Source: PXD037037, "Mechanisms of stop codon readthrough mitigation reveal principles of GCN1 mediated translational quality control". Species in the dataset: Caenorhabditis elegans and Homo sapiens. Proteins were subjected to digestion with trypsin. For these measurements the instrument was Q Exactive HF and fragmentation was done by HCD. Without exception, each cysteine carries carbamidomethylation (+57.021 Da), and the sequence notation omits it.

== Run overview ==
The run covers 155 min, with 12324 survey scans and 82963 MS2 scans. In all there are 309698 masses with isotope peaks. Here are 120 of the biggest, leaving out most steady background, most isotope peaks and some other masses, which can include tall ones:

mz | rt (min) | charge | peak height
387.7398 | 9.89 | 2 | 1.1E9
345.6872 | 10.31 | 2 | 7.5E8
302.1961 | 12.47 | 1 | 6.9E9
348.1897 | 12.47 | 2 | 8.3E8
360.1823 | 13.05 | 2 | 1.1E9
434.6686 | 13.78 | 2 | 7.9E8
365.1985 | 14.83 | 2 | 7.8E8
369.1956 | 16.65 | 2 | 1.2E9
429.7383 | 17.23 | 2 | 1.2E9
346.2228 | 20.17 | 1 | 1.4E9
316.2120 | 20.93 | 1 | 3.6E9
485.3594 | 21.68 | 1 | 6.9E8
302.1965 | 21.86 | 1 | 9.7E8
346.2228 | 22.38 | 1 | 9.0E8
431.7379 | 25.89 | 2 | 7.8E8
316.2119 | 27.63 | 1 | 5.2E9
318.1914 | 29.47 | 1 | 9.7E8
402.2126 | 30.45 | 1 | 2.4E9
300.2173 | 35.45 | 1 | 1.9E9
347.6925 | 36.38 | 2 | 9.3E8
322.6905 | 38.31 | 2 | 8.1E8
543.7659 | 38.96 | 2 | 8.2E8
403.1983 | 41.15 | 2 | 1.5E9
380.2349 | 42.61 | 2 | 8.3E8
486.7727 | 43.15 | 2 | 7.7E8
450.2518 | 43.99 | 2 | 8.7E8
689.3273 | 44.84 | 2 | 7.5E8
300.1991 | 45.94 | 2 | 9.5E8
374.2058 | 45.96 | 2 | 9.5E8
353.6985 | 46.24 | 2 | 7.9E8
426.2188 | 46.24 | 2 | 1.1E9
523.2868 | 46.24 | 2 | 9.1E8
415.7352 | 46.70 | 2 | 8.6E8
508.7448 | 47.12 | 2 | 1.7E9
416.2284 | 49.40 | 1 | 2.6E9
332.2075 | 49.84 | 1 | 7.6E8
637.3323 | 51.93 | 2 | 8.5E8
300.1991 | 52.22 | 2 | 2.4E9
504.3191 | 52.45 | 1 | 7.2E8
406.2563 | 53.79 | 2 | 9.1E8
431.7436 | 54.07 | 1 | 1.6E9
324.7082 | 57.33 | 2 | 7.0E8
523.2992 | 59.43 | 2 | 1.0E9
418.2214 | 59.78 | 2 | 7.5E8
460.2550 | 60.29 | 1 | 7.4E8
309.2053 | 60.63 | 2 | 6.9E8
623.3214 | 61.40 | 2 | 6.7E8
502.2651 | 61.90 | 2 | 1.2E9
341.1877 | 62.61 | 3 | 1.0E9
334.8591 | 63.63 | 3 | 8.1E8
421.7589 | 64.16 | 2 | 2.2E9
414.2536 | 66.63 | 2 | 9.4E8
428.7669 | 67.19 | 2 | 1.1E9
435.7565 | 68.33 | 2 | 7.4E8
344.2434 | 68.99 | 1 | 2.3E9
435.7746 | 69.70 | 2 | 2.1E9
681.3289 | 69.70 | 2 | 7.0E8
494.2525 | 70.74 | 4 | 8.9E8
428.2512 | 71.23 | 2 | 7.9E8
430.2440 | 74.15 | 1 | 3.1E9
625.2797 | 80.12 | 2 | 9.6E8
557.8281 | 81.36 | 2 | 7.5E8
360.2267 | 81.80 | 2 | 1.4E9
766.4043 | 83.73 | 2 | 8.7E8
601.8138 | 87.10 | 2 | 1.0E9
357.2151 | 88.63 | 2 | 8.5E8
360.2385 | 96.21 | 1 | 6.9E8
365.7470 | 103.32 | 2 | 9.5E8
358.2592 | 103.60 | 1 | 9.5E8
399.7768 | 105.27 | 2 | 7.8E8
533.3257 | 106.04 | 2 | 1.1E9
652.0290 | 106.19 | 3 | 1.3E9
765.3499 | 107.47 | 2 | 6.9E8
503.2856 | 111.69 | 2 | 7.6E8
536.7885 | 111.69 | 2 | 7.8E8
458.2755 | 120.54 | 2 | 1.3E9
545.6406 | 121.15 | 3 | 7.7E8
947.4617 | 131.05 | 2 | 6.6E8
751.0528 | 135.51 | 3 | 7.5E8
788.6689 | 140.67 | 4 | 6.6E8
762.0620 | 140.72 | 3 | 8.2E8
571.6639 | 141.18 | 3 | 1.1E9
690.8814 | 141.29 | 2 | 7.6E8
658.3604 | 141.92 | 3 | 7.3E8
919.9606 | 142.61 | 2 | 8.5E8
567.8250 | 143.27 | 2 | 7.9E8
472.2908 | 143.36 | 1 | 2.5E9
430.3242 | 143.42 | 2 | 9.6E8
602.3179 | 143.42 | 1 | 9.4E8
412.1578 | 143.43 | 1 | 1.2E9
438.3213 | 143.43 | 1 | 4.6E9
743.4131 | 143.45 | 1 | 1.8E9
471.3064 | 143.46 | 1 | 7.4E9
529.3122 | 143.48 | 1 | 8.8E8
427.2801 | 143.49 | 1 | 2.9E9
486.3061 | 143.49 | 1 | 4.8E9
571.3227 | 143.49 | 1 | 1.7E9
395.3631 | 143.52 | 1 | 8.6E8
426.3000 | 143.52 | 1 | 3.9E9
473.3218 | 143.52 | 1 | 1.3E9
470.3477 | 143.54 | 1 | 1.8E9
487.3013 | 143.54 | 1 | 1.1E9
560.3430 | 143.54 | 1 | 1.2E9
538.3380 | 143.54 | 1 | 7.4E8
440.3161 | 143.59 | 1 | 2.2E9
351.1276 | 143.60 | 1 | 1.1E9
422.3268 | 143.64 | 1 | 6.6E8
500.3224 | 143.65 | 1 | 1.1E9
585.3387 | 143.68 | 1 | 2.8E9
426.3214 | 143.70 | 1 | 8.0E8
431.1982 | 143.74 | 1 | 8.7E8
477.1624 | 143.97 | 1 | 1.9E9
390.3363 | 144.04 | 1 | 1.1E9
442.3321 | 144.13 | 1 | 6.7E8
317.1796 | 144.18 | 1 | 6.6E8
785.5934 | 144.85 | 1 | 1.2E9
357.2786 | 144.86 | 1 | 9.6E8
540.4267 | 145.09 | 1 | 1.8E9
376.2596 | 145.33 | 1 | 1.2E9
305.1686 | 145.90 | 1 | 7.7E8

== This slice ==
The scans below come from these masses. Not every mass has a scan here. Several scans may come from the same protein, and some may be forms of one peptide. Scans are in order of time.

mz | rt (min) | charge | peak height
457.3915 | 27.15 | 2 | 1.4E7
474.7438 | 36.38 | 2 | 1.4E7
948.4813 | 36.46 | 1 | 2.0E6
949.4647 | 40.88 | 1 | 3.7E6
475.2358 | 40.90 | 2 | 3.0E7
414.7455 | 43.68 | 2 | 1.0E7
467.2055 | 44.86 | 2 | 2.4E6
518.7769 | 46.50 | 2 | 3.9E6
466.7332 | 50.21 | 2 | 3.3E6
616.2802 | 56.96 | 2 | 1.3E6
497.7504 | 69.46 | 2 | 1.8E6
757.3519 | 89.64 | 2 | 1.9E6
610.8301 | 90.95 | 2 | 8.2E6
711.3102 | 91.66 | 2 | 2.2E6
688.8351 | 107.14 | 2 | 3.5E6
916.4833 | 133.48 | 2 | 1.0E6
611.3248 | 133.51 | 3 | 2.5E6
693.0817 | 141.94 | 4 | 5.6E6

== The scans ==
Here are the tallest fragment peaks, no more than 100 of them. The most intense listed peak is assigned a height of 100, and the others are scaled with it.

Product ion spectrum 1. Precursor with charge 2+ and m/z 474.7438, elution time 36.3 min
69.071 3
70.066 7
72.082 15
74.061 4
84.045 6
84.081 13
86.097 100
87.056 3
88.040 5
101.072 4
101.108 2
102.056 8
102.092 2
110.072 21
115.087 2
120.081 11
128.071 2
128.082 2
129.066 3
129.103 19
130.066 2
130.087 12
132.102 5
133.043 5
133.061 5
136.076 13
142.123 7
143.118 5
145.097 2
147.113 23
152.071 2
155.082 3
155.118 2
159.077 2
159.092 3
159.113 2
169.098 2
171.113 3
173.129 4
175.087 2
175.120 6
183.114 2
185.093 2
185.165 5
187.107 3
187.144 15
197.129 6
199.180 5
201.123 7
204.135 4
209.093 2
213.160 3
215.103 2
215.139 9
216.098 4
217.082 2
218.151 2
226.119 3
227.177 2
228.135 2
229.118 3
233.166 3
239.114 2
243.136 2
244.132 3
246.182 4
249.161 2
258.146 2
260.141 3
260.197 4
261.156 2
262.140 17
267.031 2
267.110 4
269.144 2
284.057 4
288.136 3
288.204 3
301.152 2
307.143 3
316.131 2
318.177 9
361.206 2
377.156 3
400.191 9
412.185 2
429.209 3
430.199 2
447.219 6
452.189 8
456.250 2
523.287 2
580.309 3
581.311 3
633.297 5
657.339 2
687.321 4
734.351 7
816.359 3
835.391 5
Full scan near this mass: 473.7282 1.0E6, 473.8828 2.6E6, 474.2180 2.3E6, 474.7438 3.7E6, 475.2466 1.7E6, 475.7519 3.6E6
Peak annotations: imm(L/I) (86.097), y1 (147.113), y1-H2O (129.103), a2 (187.144), imm(K-NH3) (84.081), y1-NH3 (130.087), b2 (215.139), y3 (318.177), imm(E) (102.056), y6 (734.351), imm(E-H2O) (84.045), b2-H2O (197.129), y4 (447.219), y5 (633.297), y7 (835.391), y2 (204.135), imm(T) (74.061), imm(W) (159.092), y4-H2O (429.209), y2-NH3 (187.107), imm(N) (87.056), y3-NH3 (301.152), y4-NH3 (430.199), imm(K) (101.108)
Potential peptides:
- ITTWENGK (secure)
Protein: ATP synthase subunit epsilon, mitochondrial (hpo-18, O16298)

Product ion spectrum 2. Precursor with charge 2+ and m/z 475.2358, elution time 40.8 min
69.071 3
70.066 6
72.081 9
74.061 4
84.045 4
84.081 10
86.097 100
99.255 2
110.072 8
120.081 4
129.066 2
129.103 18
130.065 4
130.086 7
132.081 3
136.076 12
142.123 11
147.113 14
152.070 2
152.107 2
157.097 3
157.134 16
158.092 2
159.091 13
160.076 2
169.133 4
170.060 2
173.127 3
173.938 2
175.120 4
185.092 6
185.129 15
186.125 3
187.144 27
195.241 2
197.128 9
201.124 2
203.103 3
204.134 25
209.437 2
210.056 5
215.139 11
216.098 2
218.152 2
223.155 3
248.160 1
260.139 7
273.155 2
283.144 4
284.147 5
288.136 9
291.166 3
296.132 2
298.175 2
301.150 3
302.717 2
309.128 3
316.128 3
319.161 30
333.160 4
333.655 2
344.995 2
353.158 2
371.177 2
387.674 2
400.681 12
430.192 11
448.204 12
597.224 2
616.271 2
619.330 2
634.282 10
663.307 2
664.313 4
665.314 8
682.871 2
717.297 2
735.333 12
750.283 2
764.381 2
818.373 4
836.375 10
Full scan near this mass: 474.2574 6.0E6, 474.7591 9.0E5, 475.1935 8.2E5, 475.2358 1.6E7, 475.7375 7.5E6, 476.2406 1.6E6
Compared with scan 1, this peptide measures about 0.98 Da heavier. Shared peaks include that scan's b2, y1 and y2. Shifted by that mass: that scan's y3 to 319.161, y4 to 448.204, y5 to 634.282, y6 to 735.333, y7 to 836.375.
Peak annotations: imm(L/I) (86.097), y3 (319.161), a2 (187.144), y2 (204.134), y1-H2O (129.103), y1 (147.113), imm(W) (159.091), y6 (735.333), y4 (448.204), b2 (215.139), y4-H2O (430.192), imm(K-NH3) (84.081), y7 (836.375), y5 (634.282), b2-H2O (197.128), int. TW (288.136), y1-NH3 (130.086), int. TW-CO (260.139), int. TT-H2O (185.092), imm(T) (74.061), y7-H2O (818.373), imm(E-H2O) (84.045), y2-H2O (186.125), y3-H2O (301.150), int. TT (203.103), int. WE (316.128), y5-NH3 2+ (309.128), b3-H2O (298.175), y5-H2O (616.271)
Potential peptides:
- ITTWEN[Deamidated]GK (secure)
Protein: ATP synthase subunit epsilon, mitochondrial (hpo-18, O16298)

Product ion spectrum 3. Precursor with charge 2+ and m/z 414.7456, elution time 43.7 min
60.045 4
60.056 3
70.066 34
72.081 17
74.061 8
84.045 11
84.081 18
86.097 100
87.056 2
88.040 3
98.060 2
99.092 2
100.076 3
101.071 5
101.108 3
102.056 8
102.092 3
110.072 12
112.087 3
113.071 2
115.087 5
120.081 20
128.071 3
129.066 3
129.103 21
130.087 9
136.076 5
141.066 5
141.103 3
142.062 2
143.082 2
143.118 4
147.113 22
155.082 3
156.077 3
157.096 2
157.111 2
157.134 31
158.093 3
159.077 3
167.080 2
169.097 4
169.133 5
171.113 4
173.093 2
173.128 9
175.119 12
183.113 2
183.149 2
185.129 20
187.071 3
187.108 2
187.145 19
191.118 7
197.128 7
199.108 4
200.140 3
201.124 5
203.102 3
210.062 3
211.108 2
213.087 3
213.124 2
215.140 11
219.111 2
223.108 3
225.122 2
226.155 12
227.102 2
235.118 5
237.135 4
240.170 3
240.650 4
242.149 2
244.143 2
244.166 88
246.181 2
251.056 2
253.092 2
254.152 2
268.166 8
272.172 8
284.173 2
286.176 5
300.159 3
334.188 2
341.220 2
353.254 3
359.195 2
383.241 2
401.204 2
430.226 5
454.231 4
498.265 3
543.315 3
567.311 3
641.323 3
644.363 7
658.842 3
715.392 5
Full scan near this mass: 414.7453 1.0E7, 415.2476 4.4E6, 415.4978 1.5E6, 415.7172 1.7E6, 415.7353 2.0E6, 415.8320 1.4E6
Peak annotations: imm(L/I) (86.097), y2 (244.166), imm(P) (70.066), a2 (157.134), y1 (147.113), y1-H2O (129.103), b2 (185.129), int. TI-CO (187.145), imm(K-NH3) (84.081), y2-H2O (226.155), int. TI (215.140), y1-NH3 (130.087), b3-H2O (268.166), imm(T) (74.061), y6 (644.363), int. TI-H2O (197.128), y4 (430.226), y7 (715.392), b3 (286.176), imm(K) (101.108), int. AD (187.071), int. AT-H2O (155.082), int. DP (213.087), imm(D) (88.040), int. AD-CO (159.077), b6-H2O (567.311), y5 (543.315), y3 (359.195), int. AT (173.093), int. TIAD (401.204)
Potential peptides:
- LATIADPK (secure)
Protein: Trehalase (tre-3, F5GUD3)

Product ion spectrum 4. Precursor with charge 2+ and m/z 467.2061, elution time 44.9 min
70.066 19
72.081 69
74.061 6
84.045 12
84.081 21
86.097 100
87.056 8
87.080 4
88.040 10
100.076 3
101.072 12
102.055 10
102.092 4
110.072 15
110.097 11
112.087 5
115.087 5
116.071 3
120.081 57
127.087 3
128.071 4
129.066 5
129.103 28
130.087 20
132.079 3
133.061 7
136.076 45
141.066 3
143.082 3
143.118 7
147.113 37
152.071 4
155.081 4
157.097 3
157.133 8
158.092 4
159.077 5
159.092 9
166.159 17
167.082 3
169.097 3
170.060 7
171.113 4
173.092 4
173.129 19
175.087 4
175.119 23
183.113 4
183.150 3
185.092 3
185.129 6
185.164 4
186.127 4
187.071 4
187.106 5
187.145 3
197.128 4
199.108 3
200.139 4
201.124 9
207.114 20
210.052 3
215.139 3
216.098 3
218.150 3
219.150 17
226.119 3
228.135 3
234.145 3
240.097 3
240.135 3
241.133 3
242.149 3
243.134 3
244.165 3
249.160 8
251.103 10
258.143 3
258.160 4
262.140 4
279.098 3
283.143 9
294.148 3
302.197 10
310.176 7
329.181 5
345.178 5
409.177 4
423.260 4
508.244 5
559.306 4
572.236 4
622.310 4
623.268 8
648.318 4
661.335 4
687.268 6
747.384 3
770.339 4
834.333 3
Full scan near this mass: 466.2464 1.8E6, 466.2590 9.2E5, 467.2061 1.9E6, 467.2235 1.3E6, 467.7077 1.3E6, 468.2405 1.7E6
Peak annotations: imm(V) (72.081), imm(F) (120.081), imm(Y) (136.076), y1 (147.113), y1-H2O (129.103), imm(K-NH3) (84.081), y1-NH3 (130.087), a2 (219.150), imm(D) (88.040), y5-CH4SO (623.268), y5 (687.268), y3-CH4SO (345.178), y4-CH4SO (508.244), y6-CH4SO (770.339), y2 (262.140), y4 (572.236), y3 (409.177), y6 (834.333)
Potential peptides:
- VFDYM[Oxidation]DK (secure)
Protein: Trehalase (tre-3, F5GUD3)

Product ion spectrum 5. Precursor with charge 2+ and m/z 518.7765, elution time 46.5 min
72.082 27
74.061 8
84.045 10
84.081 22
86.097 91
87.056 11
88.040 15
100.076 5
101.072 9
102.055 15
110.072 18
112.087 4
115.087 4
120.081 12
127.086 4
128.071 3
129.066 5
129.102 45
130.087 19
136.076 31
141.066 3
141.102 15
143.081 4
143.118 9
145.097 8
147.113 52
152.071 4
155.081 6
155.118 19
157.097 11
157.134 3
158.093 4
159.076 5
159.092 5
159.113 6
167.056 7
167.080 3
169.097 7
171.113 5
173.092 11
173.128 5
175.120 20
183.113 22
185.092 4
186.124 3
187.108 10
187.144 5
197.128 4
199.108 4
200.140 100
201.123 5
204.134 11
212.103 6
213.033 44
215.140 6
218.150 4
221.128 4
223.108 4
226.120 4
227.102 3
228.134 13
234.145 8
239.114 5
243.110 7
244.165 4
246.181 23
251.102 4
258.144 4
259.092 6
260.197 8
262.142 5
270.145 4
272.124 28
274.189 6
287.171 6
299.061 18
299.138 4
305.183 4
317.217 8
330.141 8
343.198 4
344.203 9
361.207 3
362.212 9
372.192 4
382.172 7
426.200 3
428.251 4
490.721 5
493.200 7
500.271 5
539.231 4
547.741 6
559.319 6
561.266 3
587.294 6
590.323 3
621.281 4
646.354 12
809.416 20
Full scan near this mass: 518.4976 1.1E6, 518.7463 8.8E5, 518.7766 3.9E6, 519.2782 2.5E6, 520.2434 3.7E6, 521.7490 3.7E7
Peak annotations: a2 (200.140), imm(L/I) (86.097), y1 (147.113), y1-H2O (129.102), imm(Y) (136.076), imm(K-NH3) (84.081), y7 (809.416), y1-NH3 (130.087), b2 (228.134), y6 (646.354), a1 (87.056), y2 (204.134), y2-NH3 (187.108), imm(Q-NH3) (84.045), imm(Q) (101.072), y3 (317.217), int. SNQ (330.141), y5 (559.319), y4-NH3 (428.251), y2-H2O (186.124)
Potential peptides:
- NIYSNQLGK (secure)
Protein: Bromo domain-containing protein (pbrm-1, G5EEY5)

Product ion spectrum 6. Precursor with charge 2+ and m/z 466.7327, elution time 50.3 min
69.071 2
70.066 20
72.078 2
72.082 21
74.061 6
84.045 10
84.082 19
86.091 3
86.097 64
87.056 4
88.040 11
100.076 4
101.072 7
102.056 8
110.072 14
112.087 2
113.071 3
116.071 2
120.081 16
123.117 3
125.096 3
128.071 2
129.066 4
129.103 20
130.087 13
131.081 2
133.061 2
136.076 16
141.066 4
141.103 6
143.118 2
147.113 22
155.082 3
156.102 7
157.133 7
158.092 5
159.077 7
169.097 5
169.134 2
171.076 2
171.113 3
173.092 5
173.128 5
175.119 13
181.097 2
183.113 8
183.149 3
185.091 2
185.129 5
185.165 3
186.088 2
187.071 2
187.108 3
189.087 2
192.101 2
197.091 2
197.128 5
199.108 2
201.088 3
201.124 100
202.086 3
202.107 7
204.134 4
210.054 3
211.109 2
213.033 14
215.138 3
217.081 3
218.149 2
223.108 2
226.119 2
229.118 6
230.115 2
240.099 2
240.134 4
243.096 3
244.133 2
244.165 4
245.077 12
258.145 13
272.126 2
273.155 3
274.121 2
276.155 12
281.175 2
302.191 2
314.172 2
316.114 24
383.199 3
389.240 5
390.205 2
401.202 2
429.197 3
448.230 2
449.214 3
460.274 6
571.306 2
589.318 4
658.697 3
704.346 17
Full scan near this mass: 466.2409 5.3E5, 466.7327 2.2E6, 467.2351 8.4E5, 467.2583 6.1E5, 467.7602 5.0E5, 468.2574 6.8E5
Peak annotations: a2 (201.124), imm(L/I) (86.097), int. DEA (316.114), y1 (147.113), y1-H2O (129.103), imm(K-NH3) (84.082), y6 (704.346), y1-NH3 (130.087), y2-H2O (258.145), y2 (276.155), a1 (88.040), imm(E-H2O) (84.045), imm(E) (102.056), y4 (460.274), b2 (229.118), y3 (389.240), y5 (589.318), int. IDEA (429.197), int. EAI (314.172), b2-H2O (211.109), y5-H2O (571.306)
Potential peptides:
- DIDEAIEK (probable)
Protein: Bromo domain-containing protein (pbrm-1, G5EEY5)

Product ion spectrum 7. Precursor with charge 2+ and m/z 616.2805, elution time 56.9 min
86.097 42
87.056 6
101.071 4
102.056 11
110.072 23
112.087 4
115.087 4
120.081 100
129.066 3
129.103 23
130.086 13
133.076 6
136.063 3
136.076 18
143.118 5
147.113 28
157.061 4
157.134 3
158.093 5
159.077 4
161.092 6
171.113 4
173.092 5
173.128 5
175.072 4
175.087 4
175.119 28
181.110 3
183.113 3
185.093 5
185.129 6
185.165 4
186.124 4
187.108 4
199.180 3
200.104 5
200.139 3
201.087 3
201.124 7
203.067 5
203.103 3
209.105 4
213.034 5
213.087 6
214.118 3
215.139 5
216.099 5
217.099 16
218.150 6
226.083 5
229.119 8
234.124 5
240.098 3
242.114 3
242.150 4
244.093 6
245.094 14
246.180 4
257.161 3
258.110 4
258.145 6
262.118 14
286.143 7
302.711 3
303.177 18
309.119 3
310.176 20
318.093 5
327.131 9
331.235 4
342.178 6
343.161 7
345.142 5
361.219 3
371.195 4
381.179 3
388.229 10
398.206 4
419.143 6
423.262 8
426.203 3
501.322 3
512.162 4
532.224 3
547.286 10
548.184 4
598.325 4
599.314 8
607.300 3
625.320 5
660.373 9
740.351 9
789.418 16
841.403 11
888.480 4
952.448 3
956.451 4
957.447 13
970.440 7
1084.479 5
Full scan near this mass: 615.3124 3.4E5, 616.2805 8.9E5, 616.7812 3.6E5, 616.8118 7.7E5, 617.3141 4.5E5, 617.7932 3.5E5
Peak annotations: imm(F) (120.081), imm(L/I) (86.097), y1 (147.113), y1-H2O (129.103), y2 (310.176), imm(Y) (136.076), b2 (262.118), b2-NH3 (245.094), y1-NH3 (130.086), imm(E) (102.056), y7 (841.403), y6 (740.351), int. NET-H2O (327.131), y3 (423.262), y8 (970.440), imm(N) (87.056), int. TDSD (419.143), y5 (625.320), int. NET (345.142), y9 (1084.479), int. DSD (318.093), a2 (234.124), y5-H2O (607.300)
Potential peptides:
- FNETDSDIYK (secure)
Protein: Bromo domain-containing protein (pbrm-1, G5EEY5)

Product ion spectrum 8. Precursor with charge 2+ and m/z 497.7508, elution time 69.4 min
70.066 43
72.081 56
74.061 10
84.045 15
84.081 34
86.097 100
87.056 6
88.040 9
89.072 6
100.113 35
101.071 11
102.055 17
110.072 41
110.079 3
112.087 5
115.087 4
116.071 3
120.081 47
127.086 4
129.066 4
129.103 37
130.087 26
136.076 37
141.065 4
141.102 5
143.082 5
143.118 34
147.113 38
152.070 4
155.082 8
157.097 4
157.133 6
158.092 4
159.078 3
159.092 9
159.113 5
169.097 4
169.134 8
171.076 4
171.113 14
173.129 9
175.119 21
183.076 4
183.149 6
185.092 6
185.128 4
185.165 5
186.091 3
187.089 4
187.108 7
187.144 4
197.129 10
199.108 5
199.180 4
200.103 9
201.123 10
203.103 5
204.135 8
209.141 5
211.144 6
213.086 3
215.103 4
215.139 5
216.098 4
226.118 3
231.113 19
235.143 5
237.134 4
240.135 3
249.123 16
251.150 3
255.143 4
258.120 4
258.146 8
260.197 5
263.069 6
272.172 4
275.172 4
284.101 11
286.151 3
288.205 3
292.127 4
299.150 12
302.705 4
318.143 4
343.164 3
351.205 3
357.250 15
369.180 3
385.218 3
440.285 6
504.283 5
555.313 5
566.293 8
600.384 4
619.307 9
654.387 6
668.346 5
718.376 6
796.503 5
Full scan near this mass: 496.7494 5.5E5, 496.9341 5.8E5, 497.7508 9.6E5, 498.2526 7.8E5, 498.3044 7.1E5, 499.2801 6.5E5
Peak annotations: imm(L/I) (86.097), imm(V) (72.081), imm(F) (120.081), imm(P) (70.066), y1 (147.113), y1-H2O (129.103), imm(K-NH3) (84.081), y1-NH3 (130.087), a1 (102.055), a2 (249.123), imm(E-H2O) (84.045), y3 (357.250), y5 (619.307), imm(D) (88.040), y6 (718.376), y4-CH4SO (440.285), y5-CH4SO (555.313), y4 (504.283), y2 (260.197)
Potential peptides:
- EFVDM[Oxidation]PLK (secure)
Protein: Trehalase (tre-3, F5GUD3)

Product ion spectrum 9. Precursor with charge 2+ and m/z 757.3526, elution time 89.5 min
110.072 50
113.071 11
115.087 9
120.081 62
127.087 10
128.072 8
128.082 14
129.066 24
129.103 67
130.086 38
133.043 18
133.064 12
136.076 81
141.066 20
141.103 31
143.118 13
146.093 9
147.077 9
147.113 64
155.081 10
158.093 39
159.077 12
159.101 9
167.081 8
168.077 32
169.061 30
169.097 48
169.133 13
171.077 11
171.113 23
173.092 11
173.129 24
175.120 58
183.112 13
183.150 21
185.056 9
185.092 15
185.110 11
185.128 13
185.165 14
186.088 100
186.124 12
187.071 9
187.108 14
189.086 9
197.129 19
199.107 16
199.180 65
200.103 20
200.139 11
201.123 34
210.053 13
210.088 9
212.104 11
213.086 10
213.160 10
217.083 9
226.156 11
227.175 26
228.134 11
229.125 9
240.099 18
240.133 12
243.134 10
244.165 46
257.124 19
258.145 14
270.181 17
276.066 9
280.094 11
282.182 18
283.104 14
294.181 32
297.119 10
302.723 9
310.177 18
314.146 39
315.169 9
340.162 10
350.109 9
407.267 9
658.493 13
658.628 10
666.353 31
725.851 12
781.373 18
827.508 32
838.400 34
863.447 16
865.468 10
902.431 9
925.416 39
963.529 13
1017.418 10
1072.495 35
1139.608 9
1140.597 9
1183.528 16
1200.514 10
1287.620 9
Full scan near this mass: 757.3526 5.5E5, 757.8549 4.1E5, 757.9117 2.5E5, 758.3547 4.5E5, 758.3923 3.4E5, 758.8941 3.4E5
Peak annotations: b2 (186.088), y1-H2O (129.103), y1 (147.113), imm(F) (120.081), y9 (925.416), b3 (314.146), a2 (158.093), y1-NH3 (130.086), y10 (1072.495), y8 (838.400), y2 (294.181), b2-H2O (168.077), y6 (666.353), b2-NH3 (169.061), y7 (781.373), y11-NH3 (1183.528), b3-NH3 (297.119), y3 (407.267)
Potential peptides:
- NAQQFSGN[Deamidated]GSDIFK (secure)
Protein: Bromo domain-containing protein (pbrm-1, G5EEY5)

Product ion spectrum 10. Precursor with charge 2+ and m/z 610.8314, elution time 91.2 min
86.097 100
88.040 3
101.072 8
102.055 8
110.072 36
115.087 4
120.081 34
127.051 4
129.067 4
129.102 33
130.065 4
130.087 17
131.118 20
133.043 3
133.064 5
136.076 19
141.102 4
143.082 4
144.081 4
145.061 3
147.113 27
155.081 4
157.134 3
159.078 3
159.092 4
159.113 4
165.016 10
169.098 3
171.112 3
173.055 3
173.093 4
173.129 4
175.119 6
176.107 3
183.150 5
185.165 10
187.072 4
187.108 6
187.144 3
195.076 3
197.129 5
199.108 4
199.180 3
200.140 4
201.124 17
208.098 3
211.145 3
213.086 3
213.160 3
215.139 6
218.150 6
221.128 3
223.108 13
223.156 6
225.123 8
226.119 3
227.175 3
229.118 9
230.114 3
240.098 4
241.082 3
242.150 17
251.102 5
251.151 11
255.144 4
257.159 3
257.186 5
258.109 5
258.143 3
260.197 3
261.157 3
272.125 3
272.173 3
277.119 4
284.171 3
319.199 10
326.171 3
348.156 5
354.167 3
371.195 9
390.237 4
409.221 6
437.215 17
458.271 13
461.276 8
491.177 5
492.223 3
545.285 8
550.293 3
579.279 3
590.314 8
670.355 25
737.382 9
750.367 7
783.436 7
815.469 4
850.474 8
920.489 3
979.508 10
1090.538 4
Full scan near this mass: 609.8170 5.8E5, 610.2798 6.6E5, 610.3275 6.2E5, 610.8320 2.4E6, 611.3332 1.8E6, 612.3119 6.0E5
Peak annotations: imm(L/I) (86.097), imm(F) (120.081), y1-H2O (129.102), y1 (147.113), b2 (242.150), y2-NH3 (201.124), y1-NH3 (130.087), y9 (979.508), y3 (319.199), b3 (371.195), y7 (737.382), b2-NH3 (225.123), imm(Q) (101.072), imm(E) (102.055), y10-H2O 2+ (545.285), y5 (461.276), y8 (850.474), y6 (590.314), y2 (218.150), int. FEA (348.156), y10-NH3 (1090.538), y4 (390.237), y2-H2O (200.140), b3-NH3 (354.167), int. EAA (272.125)
Potential peptides:
- IQELFEAATAK (secure)
Protein: Bromo domain-containing protein (pbrm-1, G5EEY5)
Likely interfering peptide: DALHIPDSVPR (2+), giving y1 (175.119), b2 (187.072), y2 (272.173), b4 (437.215), y4 (458.271), y6 (670.355), y7 (783.436), y8 (920.489)

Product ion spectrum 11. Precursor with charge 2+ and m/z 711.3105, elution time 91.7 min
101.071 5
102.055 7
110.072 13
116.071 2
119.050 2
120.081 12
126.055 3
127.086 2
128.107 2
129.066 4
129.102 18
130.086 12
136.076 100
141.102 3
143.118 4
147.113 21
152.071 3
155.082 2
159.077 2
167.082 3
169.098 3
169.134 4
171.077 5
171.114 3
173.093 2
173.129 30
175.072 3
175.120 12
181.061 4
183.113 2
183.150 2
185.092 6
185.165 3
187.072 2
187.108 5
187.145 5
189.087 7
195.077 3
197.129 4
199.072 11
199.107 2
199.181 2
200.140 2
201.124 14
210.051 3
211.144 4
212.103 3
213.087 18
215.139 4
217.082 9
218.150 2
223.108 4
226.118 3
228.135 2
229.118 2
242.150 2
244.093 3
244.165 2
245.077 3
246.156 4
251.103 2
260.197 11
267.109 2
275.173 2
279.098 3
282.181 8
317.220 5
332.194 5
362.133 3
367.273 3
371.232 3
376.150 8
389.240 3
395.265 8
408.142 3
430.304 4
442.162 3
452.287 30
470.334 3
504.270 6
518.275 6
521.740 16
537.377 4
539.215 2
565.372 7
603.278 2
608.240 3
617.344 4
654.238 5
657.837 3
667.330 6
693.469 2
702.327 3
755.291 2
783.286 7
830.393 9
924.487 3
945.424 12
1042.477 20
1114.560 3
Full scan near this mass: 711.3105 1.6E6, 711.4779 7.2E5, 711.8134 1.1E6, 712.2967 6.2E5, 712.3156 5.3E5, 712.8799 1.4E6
Peak annotations: imm(Y) (136.076), y1 (147.113), y8 (1042.477), y1-H2O (129.102), y8 2+ (521.740), y7 (945.424), y1-NH3 (130.086), b2-H2O (199.072), y2 (260.197), y6 (830.393), b2 (217.082), int. YPD (376.150), a1 (102.055), a2 (189.087), int. PDYYDE (783.286), y4 (504.270), y5 (667.330), int. PDYYD (654.238), y3-H2O (371.232), int. DYY (442.162), y3 (389.240), int. YDE (408.142), b3-H2O (362.133), y9 2+ (603.278), b6 (755.291), int. YPDY (539.215)
Potential peptides:
- ESYPDYYDEIK (secure)
Protein: Bromo domain-containing protein (pbrm-1, G5EEY5)

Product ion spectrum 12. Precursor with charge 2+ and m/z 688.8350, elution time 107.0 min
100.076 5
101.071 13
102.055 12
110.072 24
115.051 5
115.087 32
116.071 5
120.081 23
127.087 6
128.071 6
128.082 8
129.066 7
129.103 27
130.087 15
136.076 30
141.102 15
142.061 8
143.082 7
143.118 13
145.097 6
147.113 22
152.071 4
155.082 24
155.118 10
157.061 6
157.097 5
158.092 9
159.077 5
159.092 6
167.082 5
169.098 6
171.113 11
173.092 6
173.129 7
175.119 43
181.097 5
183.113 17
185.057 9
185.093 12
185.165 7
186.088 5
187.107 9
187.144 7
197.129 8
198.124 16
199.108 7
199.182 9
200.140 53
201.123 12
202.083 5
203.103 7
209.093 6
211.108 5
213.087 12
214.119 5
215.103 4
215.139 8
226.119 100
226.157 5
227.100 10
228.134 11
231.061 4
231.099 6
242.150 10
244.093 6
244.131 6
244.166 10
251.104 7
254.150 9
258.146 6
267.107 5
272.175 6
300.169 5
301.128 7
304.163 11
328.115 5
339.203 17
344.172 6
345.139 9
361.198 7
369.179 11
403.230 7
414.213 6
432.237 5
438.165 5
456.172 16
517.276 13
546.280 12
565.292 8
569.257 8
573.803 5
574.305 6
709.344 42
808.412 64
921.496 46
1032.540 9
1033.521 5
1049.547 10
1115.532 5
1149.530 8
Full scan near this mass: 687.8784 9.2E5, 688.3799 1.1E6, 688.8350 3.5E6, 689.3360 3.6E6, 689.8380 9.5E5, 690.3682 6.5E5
Peak annotations: y6 (808.412), y7 (921.496), y1 (175.119), y5 (709.344), imm(Y) (136.076), int. PQI (339.203), b4 (456.172), imm(Q) (101.071), y4 (546.280), y8 (1049.547), y1-NH3 (158.092), b5 (569.257), y9-NH3 2+ (565.292), y2 (361.198), y2-NH3 (344.172), y9 2+ iso1 (574.305), imm(W) (159.092), b3 (328.115), y3 (432.237), y9 2+ (573.803), b4-H2O (438.165), b2 (231.061)
Potential peptides:
- DDPQIVYNAWR (secure)
Protein: Trehalase (tre-3, F5GUD3)

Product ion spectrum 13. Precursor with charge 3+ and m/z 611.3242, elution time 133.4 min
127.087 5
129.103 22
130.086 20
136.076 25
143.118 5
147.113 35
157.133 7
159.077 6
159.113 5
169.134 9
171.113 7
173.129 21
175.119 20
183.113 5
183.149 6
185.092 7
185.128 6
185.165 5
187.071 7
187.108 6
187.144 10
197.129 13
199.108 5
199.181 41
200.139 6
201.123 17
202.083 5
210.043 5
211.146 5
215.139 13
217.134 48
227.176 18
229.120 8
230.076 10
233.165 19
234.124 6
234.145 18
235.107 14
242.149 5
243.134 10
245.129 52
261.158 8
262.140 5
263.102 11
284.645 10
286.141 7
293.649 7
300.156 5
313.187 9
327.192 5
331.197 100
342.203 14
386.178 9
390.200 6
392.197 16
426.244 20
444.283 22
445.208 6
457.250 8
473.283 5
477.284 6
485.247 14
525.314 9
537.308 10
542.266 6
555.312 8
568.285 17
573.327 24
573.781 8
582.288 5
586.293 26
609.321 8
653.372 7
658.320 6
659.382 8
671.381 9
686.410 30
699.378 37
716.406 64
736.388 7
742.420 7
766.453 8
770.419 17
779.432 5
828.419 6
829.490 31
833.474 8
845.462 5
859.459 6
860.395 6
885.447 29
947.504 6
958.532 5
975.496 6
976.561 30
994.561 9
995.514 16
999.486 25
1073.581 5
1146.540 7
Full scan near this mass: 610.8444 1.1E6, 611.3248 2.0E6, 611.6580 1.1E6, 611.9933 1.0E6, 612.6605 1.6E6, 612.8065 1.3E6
Peak annotations: y3 (331.197), b6 (699.378), y1 (147.113), y6 (686.410), b8 (885.447), b5 (586.293), b9 (999.486), y5 (573.327), y1-H2O (129.103), y4 (444.283), y1-NH3 (130.086), y2 (234.145), b5-H2O (568.285), b7 (770.419), b4 (485.247), b5-H2O 2+ (284.645), y3-H2O (313.187), a6 (671.381), b3 (386.178), b10 2+ (573.781), a4 (457.250), y5-H2O (555.312), y7 (833.474), b5 2+ (293.649), a7 (742.420), b10 (1146.540), b4-H2O 2+ (234.124), int. FLE (390.200), int. LAD (300.156)
Potential peptides:
- DRNVTLADNFLELPSK (secure)
Protein: Bromo domain-containing protein (pbrm-1, G5EEY5)

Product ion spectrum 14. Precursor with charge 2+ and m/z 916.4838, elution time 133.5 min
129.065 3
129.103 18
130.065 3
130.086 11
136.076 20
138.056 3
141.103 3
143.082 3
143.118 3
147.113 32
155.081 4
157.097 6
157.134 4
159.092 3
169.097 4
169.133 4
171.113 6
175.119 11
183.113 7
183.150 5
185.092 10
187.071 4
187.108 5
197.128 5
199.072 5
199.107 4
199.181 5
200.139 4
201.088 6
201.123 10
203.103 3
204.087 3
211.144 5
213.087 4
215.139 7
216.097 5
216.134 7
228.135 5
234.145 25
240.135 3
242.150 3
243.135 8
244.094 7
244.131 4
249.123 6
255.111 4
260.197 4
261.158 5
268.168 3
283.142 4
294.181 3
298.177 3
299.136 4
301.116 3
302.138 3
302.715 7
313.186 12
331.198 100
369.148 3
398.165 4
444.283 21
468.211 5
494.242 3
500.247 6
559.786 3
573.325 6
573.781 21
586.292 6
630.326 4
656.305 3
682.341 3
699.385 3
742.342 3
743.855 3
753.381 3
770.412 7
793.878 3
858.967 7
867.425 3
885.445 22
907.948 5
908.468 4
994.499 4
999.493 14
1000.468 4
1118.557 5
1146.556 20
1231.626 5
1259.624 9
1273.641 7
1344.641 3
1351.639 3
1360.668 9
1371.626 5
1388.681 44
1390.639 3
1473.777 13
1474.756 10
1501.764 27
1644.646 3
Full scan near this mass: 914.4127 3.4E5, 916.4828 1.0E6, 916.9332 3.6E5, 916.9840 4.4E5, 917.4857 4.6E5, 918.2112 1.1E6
Same neutral mass as scan 13, at another charge and at about the same time. Recurring here: that scan's b9, b10, b10 2+, y1, y2, y3, y4 and y5.
Peak annotations: y3 (331.198), b12 (1388.681), y1 (147.113), b13 (1501.764), y2 (234.145), b8 (885.445), b10 2+ (573.781), y4 (444.283), b10 (1146.556), y1-H2O (129.103), b9 (999.493), a13 (1473.777), y3-H2O (313.186), y1-NH3 (130.086), int. PS (185.092), int. VT (201.123), int. LE (243.135), b7 (770.412), int. TL (215.139), y2-H2O (216.134), y15 2+ (858.967), int. VT-H2O (183.113), y5 (573.325), b9 2+ (500.247), int. PS-CO (157.097), b5 (586.292), a10 (1118.557), int. FL (261.158), int. LP-CO (183.150), int. LP (211.144), int. TL-H2O (197.128), b11 2+ (630.326), b2-NH3 (255.111), int. AD (187.071), int. LPS (298.177), b8-H2O (867.425), b6 (699.385), b7-NH3 (753.381), b3-NH3 (369.148), int. ADN (301.116)
Potential peptides:
- DRNVTLADNFLELPSK (secure)
Protein: Bromo domain-containing protein (pbrm-1, G5EEY5)

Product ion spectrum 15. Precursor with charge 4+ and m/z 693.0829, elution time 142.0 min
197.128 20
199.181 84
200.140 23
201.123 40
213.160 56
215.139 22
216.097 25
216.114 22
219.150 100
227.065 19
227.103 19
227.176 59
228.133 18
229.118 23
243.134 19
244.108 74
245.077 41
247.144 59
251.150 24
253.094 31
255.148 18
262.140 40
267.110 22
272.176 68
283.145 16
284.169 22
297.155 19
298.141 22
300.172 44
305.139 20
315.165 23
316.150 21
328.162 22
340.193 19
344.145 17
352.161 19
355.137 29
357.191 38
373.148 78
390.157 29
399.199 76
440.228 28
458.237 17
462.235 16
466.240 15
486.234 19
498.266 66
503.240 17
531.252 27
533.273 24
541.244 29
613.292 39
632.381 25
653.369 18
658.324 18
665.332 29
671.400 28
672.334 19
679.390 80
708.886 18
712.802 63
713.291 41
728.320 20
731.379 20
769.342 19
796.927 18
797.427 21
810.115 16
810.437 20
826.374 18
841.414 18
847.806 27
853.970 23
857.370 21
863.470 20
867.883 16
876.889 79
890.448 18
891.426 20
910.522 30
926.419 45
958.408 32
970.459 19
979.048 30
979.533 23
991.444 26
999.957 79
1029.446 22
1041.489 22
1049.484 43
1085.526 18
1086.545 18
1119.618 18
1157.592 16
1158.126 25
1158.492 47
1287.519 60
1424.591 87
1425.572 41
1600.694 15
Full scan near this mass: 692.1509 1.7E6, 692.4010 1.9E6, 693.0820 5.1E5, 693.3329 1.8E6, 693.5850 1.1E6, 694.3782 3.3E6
Peak annotations: y12 (1424.591), y17 2+ (999.957), y15 2+ (876.889), int. EGW (373.148), y3 (399.199), y4 (498.266), y12 2+ (712.802), y11 (1287.519), y10 (1158.492), y16 2+ (926.419), y18 2+ (1049.484), y2 (262.140), y5 (613.292), int. GWI (357.191), y8 (958.408), int. EGW-H2O (355.137), b5-H2O (541.244), y17-NH3 2+ (991.444), int. VTN (315.165), b3-H2O (298.141), y9 (1029.446), b3 (316.150), y7 (857.370), y6 (728.320), int. VTN-H2O (297.155), b6 (672.334), int. DVH (352.161), int. EGWI (486.234), y13 2+ (769.342), int. FVTN (462.235), y15-H2O 2+ (867.883), int. TNIH (466.240)
Potential peptides:
- SVEGWIVFVTNIHEEATEDDVHDK (secure)
Protein: RNA-binding protein rnp-4 (rnp-4, Q21832)

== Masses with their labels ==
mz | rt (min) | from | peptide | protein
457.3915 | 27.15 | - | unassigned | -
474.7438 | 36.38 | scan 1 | ITTWENGK | hpo-18
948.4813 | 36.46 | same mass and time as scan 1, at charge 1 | ITTWENGK | hpo-18
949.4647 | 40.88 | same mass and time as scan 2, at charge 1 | ITTWEN[Deamidated]GK | hpo-18
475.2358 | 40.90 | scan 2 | ITTWEN[Deamidated]GK | hpo-18
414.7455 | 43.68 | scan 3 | LATIADPK | tre-3
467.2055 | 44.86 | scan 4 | VFDYM[Oxidation]DK | tre-3
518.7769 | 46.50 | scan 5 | NIYSNQLGK | pbrm-1
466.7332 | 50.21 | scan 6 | DIDEAIEK | pbrm-1
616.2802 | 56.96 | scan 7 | FNETDSDIYK | pbrm-1
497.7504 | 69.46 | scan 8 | EFVDM[Oxidation]PLK | tre-3
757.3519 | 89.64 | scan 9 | NAQQFSGN[Deamidated]GSDIFK | pbrm-1
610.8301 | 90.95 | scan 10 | IQELFEAATAK | pbrm-1
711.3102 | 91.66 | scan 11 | ESYPDYYDEIK | pbrm-1
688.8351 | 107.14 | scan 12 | DDPQIVYNAWR | tre-3
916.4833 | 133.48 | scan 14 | DRNVTLADNFLELPSK | pbrm-1
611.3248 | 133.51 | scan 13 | DRNVTLADNFLELPSK | pbrm-1
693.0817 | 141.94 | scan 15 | SVEGWIVFVTNIHEEATEDDVHDK | rnp-4

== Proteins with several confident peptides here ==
- Scans 3, 4, 8 and 12: 4 peptides of Trehalase (tre-3, F5GUD3). These scans cover residues 60-78, 124-131 and 443-449 of its 608 residues.
- Scans 5, 6, 7, 9, 10, 11, 13 and 14: 7 peptides of Bromo domain-containing protein (pbrm-1, G5EEY5). These scans cover residues 137-147, 268-281, 359-385, 791-800, 949-956 and 1606-1614 of its 1883 residues.